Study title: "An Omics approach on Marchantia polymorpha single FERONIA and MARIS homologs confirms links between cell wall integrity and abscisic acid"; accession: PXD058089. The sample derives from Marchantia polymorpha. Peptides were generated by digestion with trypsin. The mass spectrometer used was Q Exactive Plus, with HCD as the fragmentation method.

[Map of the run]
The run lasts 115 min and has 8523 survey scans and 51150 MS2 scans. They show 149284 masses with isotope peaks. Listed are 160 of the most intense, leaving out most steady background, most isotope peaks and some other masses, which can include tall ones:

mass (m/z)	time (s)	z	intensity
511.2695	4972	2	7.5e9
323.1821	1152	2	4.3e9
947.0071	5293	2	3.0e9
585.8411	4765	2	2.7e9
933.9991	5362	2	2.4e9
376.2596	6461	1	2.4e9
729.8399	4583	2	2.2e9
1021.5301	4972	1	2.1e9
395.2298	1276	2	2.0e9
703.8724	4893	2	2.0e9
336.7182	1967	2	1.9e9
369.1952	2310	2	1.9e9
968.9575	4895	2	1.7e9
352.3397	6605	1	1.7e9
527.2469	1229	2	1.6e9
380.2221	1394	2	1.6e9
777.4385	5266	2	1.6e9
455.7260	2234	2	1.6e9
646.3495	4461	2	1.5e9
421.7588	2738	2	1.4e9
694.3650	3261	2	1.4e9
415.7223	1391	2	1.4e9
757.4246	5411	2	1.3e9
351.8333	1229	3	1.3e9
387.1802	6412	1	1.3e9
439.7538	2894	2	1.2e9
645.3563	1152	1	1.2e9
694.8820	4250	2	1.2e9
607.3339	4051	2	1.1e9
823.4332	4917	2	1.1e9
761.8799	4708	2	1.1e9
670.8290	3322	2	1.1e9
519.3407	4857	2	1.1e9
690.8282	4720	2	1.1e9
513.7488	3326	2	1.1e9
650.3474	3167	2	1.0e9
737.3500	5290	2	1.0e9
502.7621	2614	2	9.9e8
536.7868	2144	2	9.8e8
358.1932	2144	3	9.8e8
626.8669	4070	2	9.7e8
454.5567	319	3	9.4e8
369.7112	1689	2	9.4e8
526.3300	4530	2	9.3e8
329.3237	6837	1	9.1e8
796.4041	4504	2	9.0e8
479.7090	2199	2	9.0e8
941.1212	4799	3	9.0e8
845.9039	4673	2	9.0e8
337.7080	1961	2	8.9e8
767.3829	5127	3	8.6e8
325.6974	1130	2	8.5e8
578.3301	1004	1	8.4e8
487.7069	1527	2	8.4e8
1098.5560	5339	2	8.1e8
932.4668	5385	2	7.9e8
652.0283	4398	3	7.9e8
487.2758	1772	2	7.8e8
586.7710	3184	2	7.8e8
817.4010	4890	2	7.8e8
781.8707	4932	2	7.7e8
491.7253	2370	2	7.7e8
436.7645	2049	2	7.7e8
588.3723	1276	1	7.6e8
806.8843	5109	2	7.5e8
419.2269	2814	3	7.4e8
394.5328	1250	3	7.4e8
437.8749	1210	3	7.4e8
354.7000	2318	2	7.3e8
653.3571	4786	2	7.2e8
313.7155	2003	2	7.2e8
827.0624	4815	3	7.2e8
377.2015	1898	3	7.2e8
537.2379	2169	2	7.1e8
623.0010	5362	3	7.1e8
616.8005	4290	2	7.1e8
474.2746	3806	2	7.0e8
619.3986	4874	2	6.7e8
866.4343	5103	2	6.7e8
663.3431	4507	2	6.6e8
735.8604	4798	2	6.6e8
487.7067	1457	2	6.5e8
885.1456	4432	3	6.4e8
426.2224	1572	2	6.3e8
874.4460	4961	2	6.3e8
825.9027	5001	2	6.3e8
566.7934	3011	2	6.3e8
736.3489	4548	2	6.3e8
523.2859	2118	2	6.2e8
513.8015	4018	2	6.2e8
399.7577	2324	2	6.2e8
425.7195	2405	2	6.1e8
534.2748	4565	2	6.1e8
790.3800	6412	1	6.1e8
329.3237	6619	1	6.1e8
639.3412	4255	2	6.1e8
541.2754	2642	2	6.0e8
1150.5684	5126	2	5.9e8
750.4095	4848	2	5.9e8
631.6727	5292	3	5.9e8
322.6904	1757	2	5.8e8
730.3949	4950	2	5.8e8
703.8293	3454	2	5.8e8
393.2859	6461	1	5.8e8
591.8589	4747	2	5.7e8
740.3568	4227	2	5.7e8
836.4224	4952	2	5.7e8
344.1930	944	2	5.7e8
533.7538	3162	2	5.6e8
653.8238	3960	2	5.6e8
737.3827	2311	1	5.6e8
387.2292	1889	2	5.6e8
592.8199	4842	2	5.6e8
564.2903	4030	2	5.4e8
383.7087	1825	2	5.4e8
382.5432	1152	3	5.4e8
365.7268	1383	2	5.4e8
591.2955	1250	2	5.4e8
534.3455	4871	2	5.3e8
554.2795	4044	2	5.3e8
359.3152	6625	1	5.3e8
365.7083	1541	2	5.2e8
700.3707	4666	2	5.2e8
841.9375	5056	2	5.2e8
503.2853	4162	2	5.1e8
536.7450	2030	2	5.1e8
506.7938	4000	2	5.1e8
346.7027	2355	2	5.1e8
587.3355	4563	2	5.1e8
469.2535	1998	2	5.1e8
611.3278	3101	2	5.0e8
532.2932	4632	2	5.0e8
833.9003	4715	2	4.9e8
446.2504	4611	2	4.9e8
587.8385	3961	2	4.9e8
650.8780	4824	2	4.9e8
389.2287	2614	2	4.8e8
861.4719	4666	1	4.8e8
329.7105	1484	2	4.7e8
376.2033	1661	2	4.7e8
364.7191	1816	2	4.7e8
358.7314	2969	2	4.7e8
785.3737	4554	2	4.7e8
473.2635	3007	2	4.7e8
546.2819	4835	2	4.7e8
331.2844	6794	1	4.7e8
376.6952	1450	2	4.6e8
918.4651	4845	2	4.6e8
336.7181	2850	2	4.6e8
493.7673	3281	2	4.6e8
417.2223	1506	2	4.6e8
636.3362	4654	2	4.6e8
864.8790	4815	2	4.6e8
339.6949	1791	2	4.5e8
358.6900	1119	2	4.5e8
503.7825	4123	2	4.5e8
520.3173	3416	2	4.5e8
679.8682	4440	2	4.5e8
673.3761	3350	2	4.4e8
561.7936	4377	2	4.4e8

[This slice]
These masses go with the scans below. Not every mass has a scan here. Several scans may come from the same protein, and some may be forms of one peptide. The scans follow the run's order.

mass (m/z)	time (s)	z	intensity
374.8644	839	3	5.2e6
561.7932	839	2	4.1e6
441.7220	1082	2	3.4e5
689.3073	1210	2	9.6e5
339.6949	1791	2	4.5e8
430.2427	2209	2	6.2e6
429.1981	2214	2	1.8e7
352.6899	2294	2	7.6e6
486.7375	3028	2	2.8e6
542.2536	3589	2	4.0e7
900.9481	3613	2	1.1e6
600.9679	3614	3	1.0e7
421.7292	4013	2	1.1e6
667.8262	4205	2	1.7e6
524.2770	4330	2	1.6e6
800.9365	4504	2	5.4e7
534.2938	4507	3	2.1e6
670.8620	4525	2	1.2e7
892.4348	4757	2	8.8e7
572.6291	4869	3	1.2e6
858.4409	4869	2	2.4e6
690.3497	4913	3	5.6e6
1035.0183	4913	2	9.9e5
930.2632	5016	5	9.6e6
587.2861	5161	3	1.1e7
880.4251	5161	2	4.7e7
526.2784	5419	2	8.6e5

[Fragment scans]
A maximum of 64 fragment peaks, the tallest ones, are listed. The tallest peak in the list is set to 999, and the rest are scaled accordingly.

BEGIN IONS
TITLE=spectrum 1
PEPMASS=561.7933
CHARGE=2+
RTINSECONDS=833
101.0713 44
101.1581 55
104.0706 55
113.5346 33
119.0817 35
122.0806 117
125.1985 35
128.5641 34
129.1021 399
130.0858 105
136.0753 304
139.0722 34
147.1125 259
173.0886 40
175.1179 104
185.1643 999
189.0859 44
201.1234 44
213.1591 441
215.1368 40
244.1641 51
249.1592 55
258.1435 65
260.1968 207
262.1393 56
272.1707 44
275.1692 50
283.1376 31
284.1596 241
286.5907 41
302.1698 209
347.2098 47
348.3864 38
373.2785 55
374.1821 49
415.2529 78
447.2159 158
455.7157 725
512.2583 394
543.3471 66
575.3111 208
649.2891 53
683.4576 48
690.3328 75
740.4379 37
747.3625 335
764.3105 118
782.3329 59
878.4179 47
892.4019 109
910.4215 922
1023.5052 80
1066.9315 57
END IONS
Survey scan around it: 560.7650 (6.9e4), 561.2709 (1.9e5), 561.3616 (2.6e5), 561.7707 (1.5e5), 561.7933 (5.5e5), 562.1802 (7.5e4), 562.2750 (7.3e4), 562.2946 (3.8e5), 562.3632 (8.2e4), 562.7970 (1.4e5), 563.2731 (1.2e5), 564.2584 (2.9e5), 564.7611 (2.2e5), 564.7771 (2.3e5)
Interpretation: VLYGDKGQDK
Match probability: 99%
Source protein: ATP-dependent Clp protease proteolytic subunit (Mp_7g03170, A0AAF6BVM4)
Peak annotations:
mz,ion
101.0713,imm Q
129.1021,y1-18
130.0858,y1-17
136.0753,imm Y
147.1125,y1
185.1643,a2
213.1591,b2
262.1393,y2
374.1821,y7^2
447.2159,y4
455.7157,y8^2
512.2583,y9^2
575.3111,y5
690.3328,y6
747.3625,y7
892.4019,y8-18
910.4215,y8
1023.5052,y9

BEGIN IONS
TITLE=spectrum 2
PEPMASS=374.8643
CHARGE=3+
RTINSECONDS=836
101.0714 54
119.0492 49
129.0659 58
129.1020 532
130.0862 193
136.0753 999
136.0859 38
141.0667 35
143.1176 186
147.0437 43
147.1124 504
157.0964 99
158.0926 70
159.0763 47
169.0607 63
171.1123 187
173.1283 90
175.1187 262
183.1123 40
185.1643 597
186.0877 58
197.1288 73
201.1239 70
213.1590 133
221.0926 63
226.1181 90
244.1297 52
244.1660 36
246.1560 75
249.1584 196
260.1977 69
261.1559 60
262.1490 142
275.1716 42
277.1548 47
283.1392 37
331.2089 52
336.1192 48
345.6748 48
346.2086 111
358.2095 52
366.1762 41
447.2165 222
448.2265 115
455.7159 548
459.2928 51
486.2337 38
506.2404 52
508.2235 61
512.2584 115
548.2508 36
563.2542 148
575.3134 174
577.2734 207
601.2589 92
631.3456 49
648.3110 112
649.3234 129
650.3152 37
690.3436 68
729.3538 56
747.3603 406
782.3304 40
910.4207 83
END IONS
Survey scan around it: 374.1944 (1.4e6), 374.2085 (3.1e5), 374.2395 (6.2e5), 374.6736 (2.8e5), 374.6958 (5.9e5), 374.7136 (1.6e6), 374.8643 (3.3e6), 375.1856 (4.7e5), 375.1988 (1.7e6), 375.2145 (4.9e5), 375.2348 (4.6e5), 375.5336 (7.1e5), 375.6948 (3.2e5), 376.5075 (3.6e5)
Same neutral mass as scan 1, in a different charge state and at about the same time. Shared peaks include scan 1's y1, y4, y5, y6, y7, y8, y8^2 and y9^2.
Interpretation: VLYGDKGQDK
Match probability: 99%
Source protein: ATP-dependent Clp protease proteolytic subunit (Mp_7g03170, A0AAF6BVM4)
Peak annotations:
mz,ion
101.0714,imm Q
129.1020,y1-18
130.0862,y1-17
136.0753,imm Y
147.1124,y1
158.0926,internal GQ-28
185.1643,a2
186.0877,internal GQ
213.1590,b2
221.0926,internal YG
244.1297,y2-18
249.1584,internal LY-28
277.1548,internal LY
336.1192,internal YGD
345.6748,y6^2
358.2095,b3-18
447.2165,y4
455.7159,y8^2
512.2584,y9^2
575.3134,y5
690.3436,y6
729.3538,y7-18
747.3603,y7
910.4207,y8

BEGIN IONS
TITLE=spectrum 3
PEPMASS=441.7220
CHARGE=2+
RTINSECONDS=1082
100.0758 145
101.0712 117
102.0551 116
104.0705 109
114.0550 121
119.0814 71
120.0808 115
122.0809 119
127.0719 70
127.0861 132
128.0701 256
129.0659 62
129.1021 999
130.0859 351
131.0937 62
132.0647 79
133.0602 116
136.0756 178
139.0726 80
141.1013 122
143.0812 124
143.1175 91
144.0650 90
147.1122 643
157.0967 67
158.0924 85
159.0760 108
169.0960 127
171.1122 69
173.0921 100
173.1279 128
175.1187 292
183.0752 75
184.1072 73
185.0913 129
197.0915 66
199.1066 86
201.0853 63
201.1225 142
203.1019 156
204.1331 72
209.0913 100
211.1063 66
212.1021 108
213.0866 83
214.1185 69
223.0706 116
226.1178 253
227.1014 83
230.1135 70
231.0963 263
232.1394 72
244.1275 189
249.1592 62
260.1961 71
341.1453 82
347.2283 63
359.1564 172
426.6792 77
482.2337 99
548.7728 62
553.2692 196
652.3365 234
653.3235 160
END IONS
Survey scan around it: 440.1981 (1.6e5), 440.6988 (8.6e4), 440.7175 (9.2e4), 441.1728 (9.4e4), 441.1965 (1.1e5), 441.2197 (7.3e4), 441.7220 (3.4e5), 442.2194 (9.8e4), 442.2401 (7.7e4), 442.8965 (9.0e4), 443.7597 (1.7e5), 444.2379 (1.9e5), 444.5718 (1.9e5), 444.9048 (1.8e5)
Interpretation: no reliable match

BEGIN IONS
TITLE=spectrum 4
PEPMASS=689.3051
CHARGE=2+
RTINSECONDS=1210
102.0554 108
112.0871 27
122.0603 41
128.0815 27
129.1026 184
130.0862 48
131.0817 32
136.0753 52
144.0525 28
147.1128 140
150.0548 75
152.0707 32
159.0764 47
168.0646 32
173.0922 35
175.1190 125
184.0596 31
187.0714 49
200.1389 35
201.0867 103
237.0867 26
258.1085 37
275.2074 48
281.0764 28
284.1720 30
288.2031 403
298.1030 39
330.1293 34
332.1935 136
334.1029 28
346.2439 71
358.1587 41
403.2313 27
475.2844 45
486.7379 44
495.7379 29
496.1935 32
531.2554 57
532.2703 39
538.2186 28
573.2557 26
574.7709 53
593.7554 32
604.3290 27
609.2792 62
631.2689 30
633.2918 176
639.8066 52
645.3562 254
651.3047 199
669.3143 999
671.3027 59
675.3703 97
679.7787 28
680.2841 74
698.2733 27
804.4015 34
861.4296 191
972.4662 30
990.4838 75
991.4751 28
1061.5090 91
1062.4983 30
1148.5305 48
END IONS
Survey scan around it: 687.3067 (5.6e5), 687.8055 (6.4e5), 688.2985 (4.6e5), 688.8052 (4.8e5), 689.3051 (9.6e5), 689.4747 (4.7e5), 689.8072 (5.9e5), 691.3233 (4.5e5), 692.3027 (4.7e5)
Interpretation: not identified

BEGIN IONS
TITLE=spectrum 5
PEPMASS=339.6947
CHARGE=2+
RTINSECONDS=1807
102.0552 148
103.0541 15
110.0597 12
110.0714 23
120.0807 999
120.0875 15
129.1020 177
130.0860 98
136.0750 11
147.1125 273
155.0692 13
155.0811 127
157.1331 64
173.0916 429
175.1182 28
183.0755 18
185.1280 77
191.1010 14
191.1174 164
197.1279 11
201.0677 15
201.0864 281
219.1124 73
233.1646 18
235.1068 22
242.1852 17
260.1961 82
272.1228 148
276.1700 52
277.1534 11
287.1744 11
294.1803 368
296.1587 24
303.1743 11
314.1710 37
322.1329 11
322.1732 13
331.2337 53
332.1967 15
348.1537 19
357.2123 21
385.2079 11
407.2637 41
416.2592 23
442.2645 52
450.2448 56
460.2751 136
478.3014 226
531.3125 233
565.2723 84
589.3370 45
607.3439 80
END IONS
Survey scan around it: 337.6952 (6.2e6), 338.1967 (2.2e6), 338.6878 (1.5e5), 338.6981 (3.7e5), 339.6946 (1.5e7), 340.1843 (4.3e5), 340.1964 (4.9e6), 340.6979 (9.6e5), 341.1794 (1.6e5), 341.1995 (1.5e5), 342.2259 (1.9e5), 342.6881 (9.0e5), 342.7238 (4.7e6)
Interpretation: no peptide assigned

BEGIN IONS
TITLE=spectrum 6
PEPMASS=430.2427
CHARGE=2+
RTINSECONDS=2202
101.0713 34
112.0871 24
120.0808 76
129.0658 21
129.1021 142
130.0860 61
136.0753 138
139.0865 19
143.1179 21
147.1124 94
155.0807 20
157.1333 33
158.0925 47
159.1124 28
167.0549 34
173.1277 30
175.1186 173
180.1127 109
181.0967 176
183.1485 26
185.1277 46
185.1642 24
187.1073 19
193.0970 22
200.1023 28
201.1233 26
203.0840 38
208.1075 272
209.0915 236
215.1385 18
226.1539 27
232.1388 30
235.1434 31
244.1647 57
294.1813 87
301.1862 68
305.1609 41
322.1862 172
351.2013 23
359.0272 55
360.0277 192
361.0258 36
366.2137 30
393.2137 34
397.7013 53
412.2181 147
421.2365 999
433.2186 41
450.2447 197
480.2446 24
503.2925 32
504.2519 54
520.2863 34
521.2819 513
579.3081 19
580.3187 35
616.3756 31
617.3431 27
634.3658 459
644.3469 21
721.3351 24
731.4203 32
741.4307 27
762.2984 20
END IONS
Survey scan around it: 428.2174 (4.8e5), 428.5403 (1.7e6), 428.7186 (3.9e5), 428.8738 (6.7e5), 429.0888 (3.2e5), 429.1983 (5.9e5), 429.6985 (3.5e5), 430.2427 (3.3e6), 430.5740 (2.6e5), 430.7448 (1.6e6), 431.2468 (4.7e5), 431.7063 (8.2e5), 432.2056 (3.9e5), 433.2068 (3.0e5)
Interpretation: QPIAQFR
Match probability: 98%
Source protein: ATP-dependent Clp protease proteolytic subunit (Mp_7g03170, A0AAF6BVM4)
Peak annotations:
mz,ion
101.0713,a1
112.0871,imm R-17
120.0808,imm F
157.1333,internal IA-28
158.0925,y1-17
175.1186,y1
185.1277,internal IA
200.1023,internal AQ
208.1075,b2-18
209.0915,b2-17
305.1609,y2-17
322.1862,y2
366.2137,y6^2
393.2137,b4-17
421.2365,prec-18^2
433.2186,y3-17
450.2447,y3
504.2519,y4-17
520.2863,b5-18
521.2819,y4
617.3431,y5-17
634.3658,y5
731.4203,y6

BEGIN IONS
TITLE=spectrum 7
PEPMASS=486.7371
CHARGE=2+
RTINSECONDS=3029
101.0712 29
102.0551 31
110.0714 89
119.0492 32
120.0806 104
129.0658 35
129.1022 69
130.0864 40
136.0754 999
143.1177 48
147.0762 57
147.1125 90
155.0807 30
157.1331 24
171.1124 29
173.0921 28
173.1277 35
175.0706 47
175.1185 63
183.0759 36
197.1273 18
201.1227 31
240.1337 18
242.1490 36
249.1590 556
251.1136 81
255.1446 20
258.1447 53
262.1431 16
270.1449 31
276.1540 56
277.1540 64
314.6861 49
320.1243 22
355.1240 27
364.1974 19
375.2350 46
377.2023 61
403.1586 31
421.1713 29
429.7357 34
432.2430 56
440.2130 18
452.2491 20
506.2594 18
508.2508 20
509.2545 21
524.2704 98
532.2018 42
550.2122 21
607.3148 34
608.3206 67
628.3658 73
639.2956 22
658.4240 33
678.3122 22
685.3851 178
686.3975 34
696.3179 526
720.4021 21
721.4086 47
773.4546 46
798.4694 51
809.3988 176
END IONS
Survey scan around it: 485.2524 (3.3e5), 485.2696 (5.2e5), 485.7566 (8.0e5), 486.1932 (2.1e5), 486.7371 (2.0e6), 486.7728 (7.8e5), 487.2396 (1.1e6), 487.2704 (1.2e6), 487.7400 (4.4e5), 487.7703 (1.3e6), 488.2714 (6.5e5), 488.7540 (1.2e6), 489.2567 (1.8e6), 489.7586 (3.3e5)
Interpretation: YLGDFTEK
Match probability: 99%
Source protein: TAP42-like protein (AXG93_1298s1130, A0A176VZ46)
Peak annotations:
mz,ion
102.0551,imm E
120.0806,imm F
129.1022,y1-18
130.0864,y1-17
136.0754,imm Y
143.1177,internal LG-28
147.1125,y1
171.1124,internal LG
249.1590,a2
258.1447,y2-18
276.1540,y2
277.1540,b2
320.1243,internal GDF
377.2023,y3
421.1713,internal GDFT
506.2594,y4-18
524.2704,y4
639.2956,y5
678.3122,y6-18
696.3179,y6
809.3988,y7

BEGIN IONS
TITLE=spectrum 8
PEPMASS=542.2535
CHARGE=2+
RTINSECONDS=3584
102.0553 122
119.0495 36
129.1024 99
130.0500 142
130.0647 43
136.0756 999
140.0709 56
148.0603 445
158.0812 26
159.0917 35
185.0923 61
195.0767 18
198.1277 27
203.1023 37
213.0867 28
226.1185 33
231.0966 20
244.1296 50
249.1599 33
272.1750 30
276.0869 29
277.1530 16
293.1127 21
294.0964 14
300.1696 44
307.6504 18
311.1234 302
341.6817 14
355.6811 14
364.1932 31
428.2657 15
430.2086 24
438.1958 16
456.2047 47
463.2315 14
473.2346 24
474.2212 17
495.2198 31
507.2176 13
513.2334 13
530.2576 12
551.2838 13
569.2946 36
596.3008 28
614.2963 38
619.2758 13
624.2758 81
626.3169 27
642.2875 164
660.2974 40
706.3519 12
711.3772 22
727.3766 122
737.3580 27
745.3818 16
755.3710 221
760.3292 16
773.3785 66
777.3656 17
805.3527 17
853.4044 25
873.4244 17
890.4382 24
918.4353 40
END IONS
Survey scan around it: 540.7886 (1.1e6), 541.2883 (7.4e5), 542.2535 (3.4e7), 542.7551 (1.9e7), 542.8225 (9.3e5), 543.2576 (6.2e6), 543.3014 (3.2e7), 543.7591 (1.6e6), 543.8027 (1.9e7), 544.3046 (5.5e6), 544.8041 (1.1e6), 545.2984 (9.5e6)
Interpretation: ETDKWLYE
Match probability: 99%
Source protein: Nucleoside diphosphate kinase (Mp_1g11230, A0AAF6ANY3)
Peak annotations:
mz,ion
102.0553,a1
130.0500,y1-18
136.0756,imm Y
148.0603,y1
159.0917,imm W
203.1023,a2
213.0867,b2-18
231.0966,b2
244.1296,internal DK
249.1599,internal LY-28
272.1750,internal WL-28
277.1530,internal LY
293.1127,y2-18
300.1696,internal WL
311.1234,y2
428.2657,internal KWL
430.2086,internal DKW
456.2047,b4-18
463.2315,internal WLY
474.2212,b4
642.2875,b5-18
660.2974,b5
745.3818,a6
755.3710,b6-18
773.3785,b6
853.4044,y6
918.4353,b7-18

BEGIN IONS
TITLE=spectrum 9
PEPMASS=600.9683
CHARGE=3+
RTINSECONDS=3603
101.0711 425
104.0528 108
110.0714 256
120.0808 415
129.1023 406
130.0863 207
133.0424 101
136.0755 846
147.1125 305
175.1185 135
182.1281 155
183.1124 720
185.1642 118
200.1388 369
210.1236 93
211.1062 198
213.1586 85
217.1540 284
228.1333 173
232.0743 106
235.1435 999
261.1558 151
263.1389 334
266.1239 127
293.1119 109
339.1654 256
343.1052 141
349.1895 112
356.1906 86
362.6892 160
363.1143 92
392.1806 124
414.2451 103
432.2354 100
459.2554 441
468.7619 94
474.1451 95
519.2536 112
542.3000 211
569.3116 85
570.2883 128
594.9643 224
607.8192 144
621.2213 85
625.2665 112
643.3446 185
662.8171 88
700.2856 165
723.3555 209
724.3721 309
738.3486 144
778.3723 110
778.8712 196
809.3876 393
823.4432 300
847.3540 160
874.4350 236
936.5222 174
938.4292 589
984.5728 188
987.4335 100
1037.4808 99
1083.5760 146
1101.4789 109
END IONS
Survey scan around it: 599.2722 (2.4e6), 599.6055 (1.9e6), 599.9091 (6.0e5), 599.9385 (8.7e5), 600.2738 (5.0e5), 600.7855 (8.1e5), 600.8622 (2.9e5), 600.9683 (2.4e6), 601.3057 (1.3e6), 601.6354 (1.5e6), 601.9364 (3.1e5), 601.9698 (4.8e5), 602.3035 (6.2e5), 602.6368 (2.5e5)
Interpretation: QVQC[+57.0215]AMFIVHQPTNK
Match probability: 99%
Source protein: Ribulose bisphosphate carboxylase small subunit, chloroplastic (RBCS, A0A2R6WBM0)
Peak annotations:
mz,ion
101.0711,a1
104.0528,imm M
110.0714,imm H
120.0808,imm F
129.1023,y1-18
130.0863,y1-17
133.0424,imm C(cam)
147.1125,y1
185.1642,internal IV-28
200.1388,a2
210.1236,b2-18
211.1062,b2-17
213.1586,internal IV
228.1333,b2
232.0743,internal C[+57.0215]A
261.1558,y2
266.1239,internal HQ
339.1654,b3-17
356.1906,b3
362.6892,y6^2
363.1143,internal C[+57.0215]AM
459.2554,y4
468.7619,y8^2
542.3000,y9^2
569.3116,y5-18
570.2883,y5-17
594.9643,prec-18^3
607.8192,y10^2
643.3446,y11^2
662.8171,b11-18^2
700.2856,b6-18
723.3555,y12^2
724.3721,y6
778.3723,y13-18^2
778.8712,y13-17^2
823.4432,y7
847.3540,b7-18
936.5222,y8

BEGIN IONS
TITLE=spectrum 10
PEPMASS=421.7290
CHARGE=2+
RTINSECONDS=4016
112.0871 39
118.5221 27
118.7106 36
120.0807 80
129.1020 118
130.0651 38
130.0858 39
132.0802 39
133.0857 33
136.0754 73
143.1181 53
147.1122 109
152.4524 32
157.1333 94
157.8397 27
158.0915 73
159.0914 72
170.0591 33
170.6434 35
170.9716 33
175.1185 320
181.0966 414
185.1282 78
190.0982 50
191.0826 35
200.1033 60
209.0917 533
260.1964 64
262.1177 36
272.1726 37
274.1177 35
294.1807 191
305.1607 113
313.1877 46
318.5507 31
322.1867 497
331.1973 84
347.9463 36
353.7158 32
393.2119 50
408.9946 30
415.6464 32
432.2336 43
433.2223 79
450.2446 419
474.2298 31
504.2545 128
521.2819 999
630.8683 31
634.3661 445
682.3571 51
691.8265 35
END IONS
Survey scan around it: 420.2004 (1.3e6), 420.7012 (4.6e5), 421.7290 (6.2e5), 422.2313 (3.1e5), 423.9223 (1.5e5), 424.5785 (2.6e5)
Against scan 6, this peptide measures about 17.03 Da lighter. Shared peaks include that scan's y1, y2, y3 and y5.
Interpretation: [-17.0265]-QPIAQFR
Match probability: 70%
Source protein: ATP-dependent Clp protease proteolytic subunit (Mp_7g03170, A0AAF6BVM4), if the peptide is right
Peak annotations:
mz,ion
112.0871,imm R-17
120.0807,imm F
157.1333,internal IA-28
158.0915,y1-17
175.1185,y1
181.0966,a2
185.1282,internal IA
191.0826,b2-18
200.1033,internal AQ
209.0917,b2
294.1807,a3
305.1607,y2-17
313.1877,internal IAQ
322.1867,y2
393.2119,b4
432.2336,y3-18
433.2223,y3-17
450.2446,y3
634.3661,y5

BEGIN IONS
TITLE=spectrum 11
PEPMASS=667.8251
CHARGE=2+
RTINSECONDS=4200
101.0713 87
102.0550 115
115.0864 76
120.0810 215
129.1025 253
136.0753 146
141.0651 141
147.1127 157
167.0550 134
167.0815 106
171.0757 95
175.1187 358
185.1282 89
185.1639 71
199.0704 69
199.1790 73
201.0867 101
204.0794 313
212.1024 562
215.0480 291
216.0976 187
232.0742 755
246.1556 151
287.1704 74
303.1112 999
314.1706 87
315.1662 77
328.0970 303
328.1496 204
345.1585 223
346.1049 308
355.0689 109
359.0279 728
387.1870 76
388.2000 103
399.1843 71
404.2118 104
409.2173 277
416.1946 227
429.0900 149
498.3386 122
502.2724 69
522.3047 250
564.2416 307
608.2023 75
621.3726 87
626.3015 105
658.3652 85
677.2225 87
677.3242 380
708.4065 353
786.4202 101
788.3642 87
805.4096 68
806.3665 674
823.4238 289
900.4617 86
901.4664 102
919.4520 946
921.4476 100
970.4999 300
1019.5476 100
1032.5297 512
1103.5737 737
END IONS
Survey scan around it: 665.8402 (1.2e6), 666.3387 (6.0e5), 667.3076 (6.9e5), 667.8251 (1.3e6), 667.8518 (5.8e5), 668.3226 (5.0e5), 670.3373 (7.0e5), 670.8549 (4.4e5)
Interpretation: AC[+57.0215]ALLELC[+57.0215]QEK
Match probability: 99%
Source protein: TAP42-like protein (AXG93_1298s1130, A0A176VZ46)
Peak annotations:
mz,ion
101.0713,imm Q
102.0550,imm E
129.1025,y1-18
147.1127,y1
185.1282,internal AL
204.0794,a2
232.0742,b2
303.1112,b3
345.1585,internal C[+57.0215]AL
387.1870,y3-17
388.2000,a4
404.2118,y3
416.1946,b4
564.2416,y4
677.3242,y5
788.3642,y6-18
806.3665,y6
919.4520,y7
1032.5297,y8
1103.5737,y9
Apparently also in the isolation window: ESM[+15.9949]FDSVIYAR (2+), giving y1 175.1187, y2 246.1556, y3 409.2173, y4 522.3047, y5 621.3726, y7 823.4238, y8 970.4999

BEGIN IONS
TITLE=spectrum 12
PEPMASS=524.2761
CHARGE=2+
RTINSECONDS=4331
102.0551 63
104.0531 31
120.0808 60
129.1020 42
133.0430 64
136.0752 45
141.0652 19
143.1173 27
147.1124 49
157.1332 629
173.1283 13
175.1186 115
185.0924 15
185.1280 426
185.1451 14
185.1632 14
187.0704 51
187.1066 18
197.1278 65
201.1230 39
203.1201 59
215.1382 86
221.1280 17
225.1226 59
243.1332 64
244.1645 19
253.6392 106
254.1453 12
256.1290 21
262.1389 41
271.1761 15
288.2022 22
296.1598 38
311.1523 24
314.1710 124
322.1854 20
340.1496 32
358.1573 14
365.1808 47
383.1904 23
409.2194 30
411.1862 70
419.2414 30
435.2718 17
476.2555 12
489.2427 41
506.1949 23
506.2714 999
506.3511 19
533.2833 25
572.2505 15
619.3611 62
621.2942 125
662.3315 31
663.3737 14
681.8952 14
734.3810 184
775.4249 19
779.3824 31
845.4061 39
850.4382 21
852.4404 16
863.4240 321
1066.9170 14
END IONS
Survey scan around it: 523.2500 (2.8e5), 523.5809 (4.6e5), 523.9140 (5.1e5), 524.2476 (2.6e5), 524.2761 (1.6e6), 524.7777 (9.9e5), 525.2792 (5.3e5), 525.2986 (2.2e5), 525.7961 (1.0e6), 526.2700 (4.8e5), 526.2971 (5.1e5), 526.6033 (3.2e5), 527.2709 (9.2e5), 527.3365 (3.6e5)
Interpretation: ALELDPSFR
Match probability: 99%
Source protein: Uncharacterized protein (Mp_1g14860, A0AAF6AQ96)
Peak annotations:
mz,ion
102.0551,imm E
120.0808,imm F
157.1332,a2
175.1186,y1
185.0924,internal PS
185.1280,b2
215.1382,internal LE-28
225.1226,internal LE-18
243.1332,internal LE
253.6392,y4^2
296.1598,b3-18
311.1523,y5^2
314.1710,b3
322.1854,y2
340.1496,internal ELD-18
358.1573,internal ELD
409.2194,y3
489.2427,y4-17
506.2714,y4
621.2942,y5
734.3810,y6
845.4061,y7-18
863.4240,y7

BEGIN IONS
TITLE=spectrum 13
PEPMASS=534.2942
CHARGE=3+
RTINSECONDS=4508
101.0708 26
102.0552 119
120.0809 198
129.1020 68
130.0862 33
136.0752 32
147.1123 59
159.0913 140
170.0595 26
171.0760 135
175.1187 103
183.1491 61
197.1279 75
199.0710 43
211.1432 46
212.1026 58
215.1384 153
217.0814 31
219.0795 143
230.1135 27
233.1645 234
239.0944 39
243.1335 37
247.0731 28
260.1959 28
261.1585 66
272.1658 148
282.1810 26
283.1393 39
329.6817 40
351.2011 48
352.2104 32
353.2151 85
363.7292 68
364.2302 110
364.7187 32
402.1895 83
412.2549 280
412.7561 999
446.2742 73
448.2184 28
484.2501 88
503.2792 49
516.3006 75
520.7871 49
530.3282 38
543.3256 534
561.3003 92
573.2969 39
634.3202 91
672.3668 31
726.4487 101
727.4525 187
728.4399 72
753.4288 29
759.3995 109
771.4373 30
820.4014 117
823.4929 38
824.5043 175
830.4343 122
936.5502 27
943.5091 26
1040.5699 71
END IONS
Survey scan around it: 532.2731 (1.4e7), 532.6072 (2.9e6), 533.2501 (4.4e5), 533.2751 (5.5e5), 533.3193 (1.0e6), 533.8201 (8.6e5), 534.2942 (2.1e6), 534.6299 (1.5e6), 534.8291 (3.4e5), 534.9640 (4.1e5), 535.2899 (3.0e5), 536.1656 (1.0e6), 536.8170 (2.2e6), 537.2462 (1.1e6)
Interpretation: FIGATAPLASEPGTIR
Match probability: 99%
Source protein: Nucleoside diphosphate kinase (Mp_1g11230, A0AAF6ANY3)
Peak annotations:
mz,ion
102.0552,imm E
120.0809,imm F
175.1187,y1
212.1026,internal GAT-18
230.1135,internal GAT
233.1645,a2
261.1585,b2
272.1658,y5^2
282.1810,internal APL
353.2151,internal APLA
446.2742,y4
520.7871,y10^2
543.3256,y5
561.3003,b6
672.3668,y6
753.4288,b8-18
759.3995,y7
771.4373,b8
830.4343,y8
943.5091,y9
1040.5699,y10

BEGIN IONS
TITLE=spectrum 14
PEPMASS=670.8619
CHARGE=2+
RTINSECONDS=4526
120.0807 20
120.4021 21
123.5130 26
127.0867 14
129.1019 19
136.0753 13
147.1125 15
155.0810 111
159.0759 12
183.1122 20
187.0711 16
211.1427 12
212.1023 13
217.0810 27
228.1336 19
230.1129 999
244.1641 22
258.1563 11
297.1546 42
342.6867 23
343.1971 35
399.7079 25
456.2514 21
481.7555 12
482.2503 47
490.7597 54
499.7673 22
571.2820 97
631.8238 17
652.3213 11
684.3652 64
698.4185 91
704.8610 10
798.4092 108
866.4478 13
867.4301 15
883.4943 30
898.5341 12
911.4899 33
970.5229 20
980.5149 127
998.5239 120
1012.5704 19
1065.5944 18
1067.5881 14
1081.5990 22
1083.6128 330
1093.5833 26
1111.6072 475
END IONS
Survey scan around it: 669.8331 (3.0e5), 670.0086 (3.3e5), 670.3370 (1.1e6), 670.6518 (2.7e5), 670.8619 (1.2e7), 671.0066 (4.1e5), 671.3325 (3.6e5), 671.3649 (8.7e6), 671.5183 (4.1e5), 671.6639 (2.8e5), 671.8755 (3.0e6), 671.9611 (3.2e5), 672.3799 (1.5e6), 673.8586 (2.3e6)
Interpretation: RTPTDINISLPGG
Match probability: 99%
Source protein: AT-hook motif nuclear-localized protein (AXG93_1774s1450, A0A176W3J4)
Peak annotations:
mz,ion
127.0867,internal PG-28
155.0810,internal PG
211.1427,internal LP
212.1023,y3-18
217.0810,internal TD
228.1336,internal IN
230.1129,y3
258.1563,b2
342.6867,b6^2
343.1971,y4
399.7079,b7^2
456.2514,b4
490.7597,b9-18^2
499.7673,b9^2
571.2820,b5
684.3652,b6
798.4092,b7
883.4943,a8
911.4899,b8
970.5229,a9
980.5149,b9-18
998.5239,b9
1083.6128,a10
1111.6072,b10

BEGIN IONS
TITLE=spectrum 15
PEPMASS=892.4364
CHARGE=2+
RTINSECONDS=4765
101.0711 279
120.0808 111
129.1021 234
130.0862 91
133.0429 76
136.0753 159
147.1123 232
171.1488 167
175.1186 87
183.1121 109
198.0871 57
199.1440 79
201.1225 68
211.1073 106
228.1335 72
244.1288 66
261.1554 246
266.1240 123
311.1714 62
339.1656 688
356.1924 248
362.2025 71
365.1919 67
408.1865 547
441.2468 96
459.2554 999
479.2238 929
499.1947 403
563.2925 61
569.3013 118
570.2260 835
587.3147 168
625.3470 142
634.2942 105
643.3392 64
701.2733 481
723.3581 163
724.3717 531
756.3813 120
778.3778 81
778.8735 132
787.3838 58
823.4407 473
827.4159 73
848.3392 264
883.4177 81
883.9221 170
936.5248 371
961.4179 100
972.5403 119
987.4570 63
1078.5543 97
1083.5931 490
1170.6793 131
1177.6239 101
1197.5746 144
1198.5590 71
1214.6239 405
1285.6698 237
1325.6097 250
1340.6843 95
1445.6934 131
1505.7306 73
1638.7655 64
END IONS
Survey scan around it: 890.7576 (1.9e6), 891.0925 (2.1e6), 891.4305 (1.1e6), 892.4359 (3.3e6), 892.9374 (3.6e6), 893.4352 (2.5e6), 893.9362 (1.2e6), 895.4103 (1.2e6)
Against scan 9, the neutral mass is about 17.02 Da lighter. The peaks in common include scan 9's y1, y2, y4, y6, y7, y8, y11^2 and y12^2. Moved by the same mass: that scan's b2 to 211.1073, b3 to 339.1656.
Interpretation: [-17.0265]-QVQC[+57.0215]AMFIVHQPTNK
Match probability: 99%
Source protein: Ribulose bisphosphate carboxylase small subunit, chloroplastic (RBCS, A0A2R6WBM0)
Peak annotations:
mz,ion
101.0711,imm Q
120.0808,imm F
129.1021,y1-18
130.0862,y1-17
133.0429,imm C(cam)
147.1123,y1
183.1121,a2
211.1073,b2
228.1335,internal VQ
244.1288,y2-17
261.1554,y2
266.1240,internal HQ
311.1714,a3
339.1656,b3
362.2025,y3
365.1919,internal VHQ
441.2468,y4-18
459.2554,y4
499.1947,b4
569.3013,y5-18
587.3147,y5
643.3392,y11^2
701.2733,b6
723.3581,y12^2
724.3717,y6
778.3778,y13-18^2
778.8735,y13-17^2
787.3838,y13^2
823.4407,y7
848.3392,b7
883.9221,prec-17^2
936.5248,y8
961.4179,b8
1083.5931,y9
1214.6239,y10
1285.6698,y11
1325.6097,b11
1445.6934,y12

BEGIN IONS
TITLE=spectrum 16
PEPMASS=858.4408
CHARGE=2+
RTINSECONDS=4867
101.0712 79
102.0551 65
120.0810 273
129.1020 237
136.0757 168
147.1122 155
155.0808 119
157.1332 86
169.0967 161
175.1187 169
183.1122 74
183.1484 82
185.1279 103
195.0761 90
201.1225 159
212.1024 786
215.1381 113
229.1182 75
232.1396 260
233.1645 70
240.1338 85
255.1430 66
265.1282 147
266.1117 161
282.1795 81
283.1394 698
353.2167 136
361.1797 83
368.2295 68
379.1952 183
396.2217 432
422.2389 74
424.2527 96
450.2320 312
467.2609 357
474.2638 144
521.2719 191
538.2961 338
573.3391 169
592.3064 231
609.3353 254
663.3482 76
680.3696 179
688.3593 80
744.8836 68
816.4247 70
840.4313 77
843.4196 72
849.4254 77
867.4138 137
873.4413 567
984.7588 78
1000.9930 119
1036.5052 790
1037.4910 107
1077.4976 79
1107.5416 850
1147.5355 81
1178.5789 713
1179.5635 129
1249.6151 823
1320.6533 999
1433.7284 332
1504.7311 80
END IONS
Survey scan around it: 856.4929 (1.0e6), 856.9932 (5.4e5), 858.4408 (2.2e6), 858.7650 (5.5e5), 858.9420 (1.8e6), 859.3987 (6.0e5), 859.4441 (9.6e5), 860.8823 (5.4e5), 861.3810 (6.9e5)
Interpretation: NPALAAAAYGQDVIEGR
Match probability: 99%
Source protein: TAP42-like protein (AXG93_1298s1130, A0A176VZ46)
Peak annotations:
mz,ion
101.0712,imm Q
102.0551,imm E
136.0757,imm Y
157.1332,internal AL-28
169.0967,internal PA
175.1187,y1
185.1279,internal AL
195.0761,b2-17
212.1024,b2
232.1396,y2
255.1430,a3
265.1282,b3-18
266.1117,b3-17
282.1795,internal PAL
283.1394,b3
353.2167,internal PALA
361.1797,y3
368.2295,a4
379.1952,b4-17
396.2217,b4
424.2527,internal PALAA
450.2320,b5-17
467.2609,b5
474.2638,y4
521.2719,b6-17
538.2961,b6
573.3391,y5
592.3064,b7-17
609.3353,b7
663.3482,b8-17
680.3696,b8
688.3593,y6
816.4247,y7
849.4254,prec-18^2
873.4413,y8
1036.5052,y9
1107.5416,y10
1178.5789,y11
1249.6151,y12
1320.6533,y13
1433.7284,y14

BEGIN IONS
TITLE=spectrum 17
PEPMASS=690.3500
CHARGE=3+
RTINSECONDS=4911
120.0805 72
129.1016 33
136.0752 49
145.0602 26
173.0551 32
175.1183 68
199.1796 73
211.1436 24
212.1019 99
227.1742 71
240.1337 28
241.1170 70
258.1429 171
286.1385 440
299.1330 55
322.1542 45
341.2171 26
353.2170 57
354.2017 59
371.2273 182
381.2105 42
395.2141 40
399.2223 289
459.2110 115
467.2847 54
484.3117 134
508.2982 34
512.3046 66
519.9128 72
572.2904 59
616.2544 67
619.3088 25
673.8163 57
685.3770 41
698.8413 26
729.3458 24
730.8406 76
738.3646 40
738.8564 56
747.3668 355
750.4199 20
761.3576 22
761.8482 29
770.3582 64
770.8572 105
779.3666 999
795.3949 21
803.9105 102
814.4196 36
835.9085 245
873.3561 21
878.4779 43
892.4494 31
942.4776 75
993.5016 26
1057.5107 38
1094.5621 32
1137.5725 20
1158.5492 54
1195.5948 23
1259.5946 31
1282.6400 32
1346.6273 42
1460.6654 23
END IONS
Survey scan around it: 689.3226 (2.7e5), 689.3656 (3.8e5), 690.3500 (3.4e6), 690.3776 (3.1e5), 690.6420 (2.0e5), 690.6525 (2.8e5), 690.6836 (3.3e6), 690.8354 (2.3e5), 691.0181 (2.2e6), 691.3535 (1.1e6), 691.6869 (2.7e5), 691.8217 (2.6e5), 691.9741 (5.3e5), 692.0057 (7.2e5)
Interpretation: N[+0.9840]GLLLPNSTTDQELLHM[+15.9949]R
Match probability: 98%
Source protein: Eukaryotic translation initiation factor 6 (EIF6, A0A176WN80)
Peak annotations:
mz,ion
145.0602,a2
173.0551,b2
175.1183,y1
199.1796,internal LL-28
211.1436,internal LP
212.1019,internal PN
227.1742,internal LL
258.1429,a3
286.1385,b3
299.1330,internal PNS
322.1542,y2
371.2273,a4
381.2105,b4-18
395.2141,y3-64
399.2223,b4
459.2110,y3
484.3117,a5
508.2982,y4-64
512.3046,b5
572.2904,y4
616.2544,internal PNSTTD
673.8163,y11^2
685.3770,y5
698.8413,y12-64^2
730.8406,y12^2
747.3668,y13-64^2
750.4199,y6-64
770.3582,y13-18^2
770.8572,y13-17^2
779.3666,y13^2
803.9105,y14-64^2
814.4196,y6
835.9085,y14^2
878.4779,y7-64
892.4494,y15^2
942.4776,y7
993.5016,y8-64
1057.5107,y8
1158.5492,y9
1195.5948,y10-64
1259.5946,y10
1282.6400,y11-64
1346.6273,y11
1460.6654,y12

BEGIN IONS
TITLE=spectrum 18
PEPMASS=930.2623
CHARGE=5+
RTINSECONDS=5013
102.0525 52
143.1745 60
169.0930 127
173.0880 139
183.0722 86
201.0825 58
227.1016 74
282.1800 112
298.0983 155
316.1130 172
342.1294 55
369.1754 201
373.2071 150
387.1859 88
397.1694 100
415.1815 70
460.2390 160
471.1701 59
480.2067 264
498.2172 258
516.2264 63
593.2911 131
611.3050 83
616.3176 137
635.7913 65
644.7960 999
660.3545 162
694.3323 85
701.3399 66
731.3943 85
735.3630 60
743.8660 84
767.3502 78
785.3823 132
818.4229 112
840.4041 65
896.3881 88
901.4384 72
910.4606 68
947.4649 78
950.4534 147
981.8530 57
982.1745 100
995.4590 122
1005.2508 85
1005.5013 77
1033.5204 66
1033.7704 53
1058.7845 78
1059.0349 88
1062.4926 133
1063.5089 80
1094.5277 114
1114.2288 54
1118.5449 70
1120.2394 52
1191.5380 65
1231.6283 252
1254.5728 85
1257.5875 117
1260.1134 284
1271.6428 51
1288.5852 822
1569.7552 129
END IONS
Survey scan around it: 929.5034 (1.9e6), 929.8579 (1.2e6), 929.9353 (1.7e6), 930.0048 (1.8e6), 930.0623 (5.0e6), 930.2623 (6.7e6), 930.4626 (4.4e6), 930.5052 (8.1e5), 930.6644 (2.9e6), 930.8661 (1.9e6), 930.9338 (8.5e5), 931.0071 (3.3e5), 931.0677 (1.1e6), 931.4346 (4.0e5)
Interpretation: no confident match
Some peaks fit a peptide that may have been co-isolated: SAENSLYVVEGMQFER (2+), giving y6 767.3502, y7 896.3881, y8 995.4590, y9 1094.5277, y10 1257.5875

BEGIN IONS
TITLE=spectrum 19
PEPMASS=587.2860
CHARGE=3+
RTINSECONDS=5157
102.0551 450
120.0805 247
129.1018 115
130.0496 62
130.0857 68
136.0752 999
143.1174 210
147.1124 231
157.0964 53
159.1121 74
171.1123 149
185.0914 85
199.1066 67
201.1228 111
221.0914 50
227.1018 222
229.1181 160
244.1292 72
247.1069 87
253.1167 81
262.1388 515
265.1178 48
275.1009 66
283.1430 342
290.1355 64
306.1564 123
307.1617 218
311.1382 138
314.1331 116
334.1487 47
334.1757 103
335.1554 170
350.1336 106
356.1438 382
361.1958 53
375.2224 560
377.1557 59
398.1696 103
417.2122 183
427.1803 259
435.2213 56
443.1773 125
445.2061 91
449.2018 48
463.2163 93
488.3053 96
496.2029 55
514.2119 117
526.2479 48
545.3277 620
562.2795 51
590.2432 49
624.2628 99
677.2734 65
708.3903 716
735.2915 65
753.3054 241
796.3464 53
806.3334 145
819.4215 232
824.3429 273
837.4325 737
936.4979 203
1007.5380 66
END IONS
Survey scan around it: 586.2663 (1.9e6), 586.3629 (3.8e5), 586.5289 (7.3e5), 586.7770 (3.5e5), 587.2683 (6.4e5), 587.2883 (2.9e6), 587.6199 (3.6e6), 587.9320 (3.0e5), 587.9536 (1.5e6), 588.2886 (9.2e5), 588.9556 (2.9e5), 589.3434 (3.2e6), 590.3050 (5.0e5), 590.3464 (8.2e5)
Interpretation: YFSPEEAVEYGIIDK
Match probability: 99%
Source protein: ATP-dependent Clp protease proteolytic subunit (Mp_7g03170, A0AAF6BVM4)
Peak annotations:
mz,ion
102.0551,imm E
120.0805,imm F
129.1018,y1-18
130.0857,y1-17
136.0752,imm Y
143.1174,internal AV-28
147.1124,y1
157.0964,internal SP-28
171.1123,internal AV
185.0914,internal SP
199.1066,internal PE-28
201.1228,internal VE-28
221.0914,internal YG
227.1018,internal PE
229.1181,internal VE
244.1292,y2-18
262.1388,y2
283.1430,a2
311.1382,b2
314.1331,internal SPE
334.1757,internal YGI
350.1336,internal EYG
356.1438,internal PEE
375.2224,y3
398.1696,b3
427.1803,internal PEEA
443.1773,internal SPEE
449.2018,internal VEYG
463.2163,internal AVEY
488.3053,y4
526.2479,internal PEEAV
545.3277,y5
624.2628,b5
708.3903,y6
735.2915,b6-18
753.3054,b6
796.3464,a7
806.3334,b7-18
819.4215,y7-18
824.3429,b7
837.4325,y7
936.4979,y8
1007.5380,y9

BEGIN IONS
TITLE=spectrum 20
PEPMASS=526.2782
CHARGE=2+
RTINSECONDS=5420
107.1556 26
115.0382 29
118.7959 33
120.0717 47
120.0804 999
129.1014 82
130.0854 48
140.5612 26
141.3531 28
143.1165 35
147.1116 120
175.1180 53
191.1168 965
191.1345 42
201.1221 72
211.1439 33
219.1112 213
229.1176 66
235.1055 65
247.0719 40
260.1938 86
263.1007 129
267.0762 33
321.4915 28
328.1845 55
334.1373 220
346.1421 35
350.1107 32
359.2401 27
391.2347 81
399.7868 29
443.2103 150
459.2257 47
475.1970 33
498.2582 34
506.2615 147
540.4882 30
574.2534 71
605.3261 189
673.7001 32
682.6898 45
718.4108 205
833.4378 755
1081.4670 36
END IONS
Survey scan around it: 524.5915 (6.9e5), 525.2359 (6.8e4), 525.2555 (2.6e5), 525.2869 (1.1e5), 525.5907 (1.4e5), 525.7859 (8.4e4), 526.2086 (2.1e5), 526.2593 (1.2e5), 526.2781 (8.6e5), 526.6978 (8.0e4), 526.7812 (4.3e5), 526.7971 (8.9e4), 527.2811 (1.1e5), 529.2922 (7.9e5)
Interpretation: AFDLVDMLK
Match probability: 99%
Source protein: TAP42-like protein (AXG93_1298s1130, A0A176VZ46)
Peak annotations:
mz,ion
120.0804,imm F
129.1014,y1-18
130.0854,y1-17
147.1116,y1
191.1168,a2
201.1221,internal DL-28
219.1112,b2
229.1176,internal DL
235.1055,internal FD-28
247.0719,internal DM
260.1938,y2
263.1007,internal FD
328.1845,internal DLV
334.1373,b3
346.1421,internal VDM
391.2347,y3
443.2103,internal DLVD
459.2257,internal LVDM
506.2615,y4
605.3261,y5
718.4108,y6
833.4378,y7

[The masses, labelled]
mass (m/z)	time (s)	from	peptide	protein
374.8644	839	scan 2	VLYGDKGQDK	ATP-dependent Clp protease proteolytic subunit (A0AAF6BVM4)
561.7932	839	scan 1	VLYGDKGQDK	ATP-dependent Clp protease proteolytic subunit (A0AAF6BVM4)
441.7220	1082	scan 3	unassigned	-
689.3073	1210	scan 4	unassigned	-
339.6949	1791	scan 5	unassigned	-
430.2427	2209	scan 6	QPIAQFR	ATP-dependent Clp protease proteolytic subunit (A0AAF6BVM4)
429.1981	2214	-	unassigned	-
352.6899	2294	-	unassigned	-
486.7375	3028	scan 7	YLGDFTEK	TAP42-like protein (A0A176VZ46)
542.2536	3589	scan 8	ETDKWLYE	Nucleoside diphosphate kinase (A0AAF6ANY3)
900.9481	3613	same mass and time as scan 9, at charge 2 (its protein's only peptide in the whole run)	QVQC[+57.0215]AMFIVHQPTNK	RBCS (rests on one peptide)
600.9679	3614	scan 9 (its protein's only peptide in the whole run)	QVQC[+57.0215]AMFIVHQPTNK	RBCS (rests on one peptide)
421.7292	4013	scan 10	[-17.0265]-QPIAQFR (uncertain)	ATP-dependent Clp protease proteolytic subunit (A0AAF6BVM4), if the peptide is right
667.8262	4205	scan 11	AC[+57.0215]ALLELC[+57.0215]QEK	TAP42-like protein (A0A176VZ46)
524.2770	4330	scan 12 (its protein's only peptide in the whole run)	ALELDPSFR	Uncharacterized protein (A0AAF6AQ96) (rests on one peptide)
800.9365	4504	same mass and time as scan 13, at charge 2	FIGATAPLASEPGTIR	Nucleoside diphosphate kinase (A0AAF6ANY3)
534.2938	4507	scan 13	FIGATAPLASEPGTIR	Nucleoside diphosphate kinase (A0AAF6ANY3)
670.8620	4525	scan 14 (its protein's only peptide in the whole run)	RTPTDINISLPGG	AT-hook motif nuclear-localized protein (A0A176W3J4) (rests on one peptide)
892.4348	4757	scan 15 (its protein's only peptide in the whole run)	[-17.0265]-QVQC[+57.0215]AMFIVHQPTNK	RBCS (rests on one peptide)
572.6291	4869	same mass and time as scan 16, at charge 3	NPALAAAAYGQDVIEGR	TAP42-like protein (A0A176VZ46)
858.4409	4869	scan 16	NPALAAAAYGQDVIEGR	TAP42-like protein (A0A176VZ46)
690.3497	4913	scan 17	N[+0.9840]GLLLPNSTTDQELLHM[+15.9949]R	EIF6
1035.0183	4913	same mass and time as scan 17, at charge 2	N[+0.9840]GLLLPNSTTDQELLHM[+15.9949]R	EIF6
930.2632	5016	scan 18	unassigned	-
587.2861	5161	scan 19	YFSPEEAVEYGIIDK	ATP-dependent Clp protease proteolytic subunit (A0AAF6BVM4)
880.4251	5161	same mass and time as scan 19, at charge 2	YFSPEEAVEYGIIDK	ATP-dependent Clp protease proteolytic subunit (A0AAF6BVM4)
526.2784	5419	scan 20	AFDLVDMLK	TAP42-like protein (A0A176VZ46)

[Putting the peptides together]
- Scans 1, 2, 6 and 19: 3 peptides of ATP-dependent Clp protease proteolytic subunit (Mp_7g03170, A0AAF6BVM4). These scans cover residues 225-231 and 275-299 of its 311 residues. Scan 10 may belong here too.
- Scans 7, 11, 16 and 20: 4 peptides of TAP42-like protein (AXG93_1298s1130, A0A176VZ46). These scans cover residues 38-48, 77-84, 204-212 and 261-277 of its 406 residues.
- Scans 8 and 13: 2 peptides of Nucleoside diphosphate kinase (Mp_1g11230, A0AAF6ANY3). These scans cover residues 170-185 and 225-232 of its 232 residues.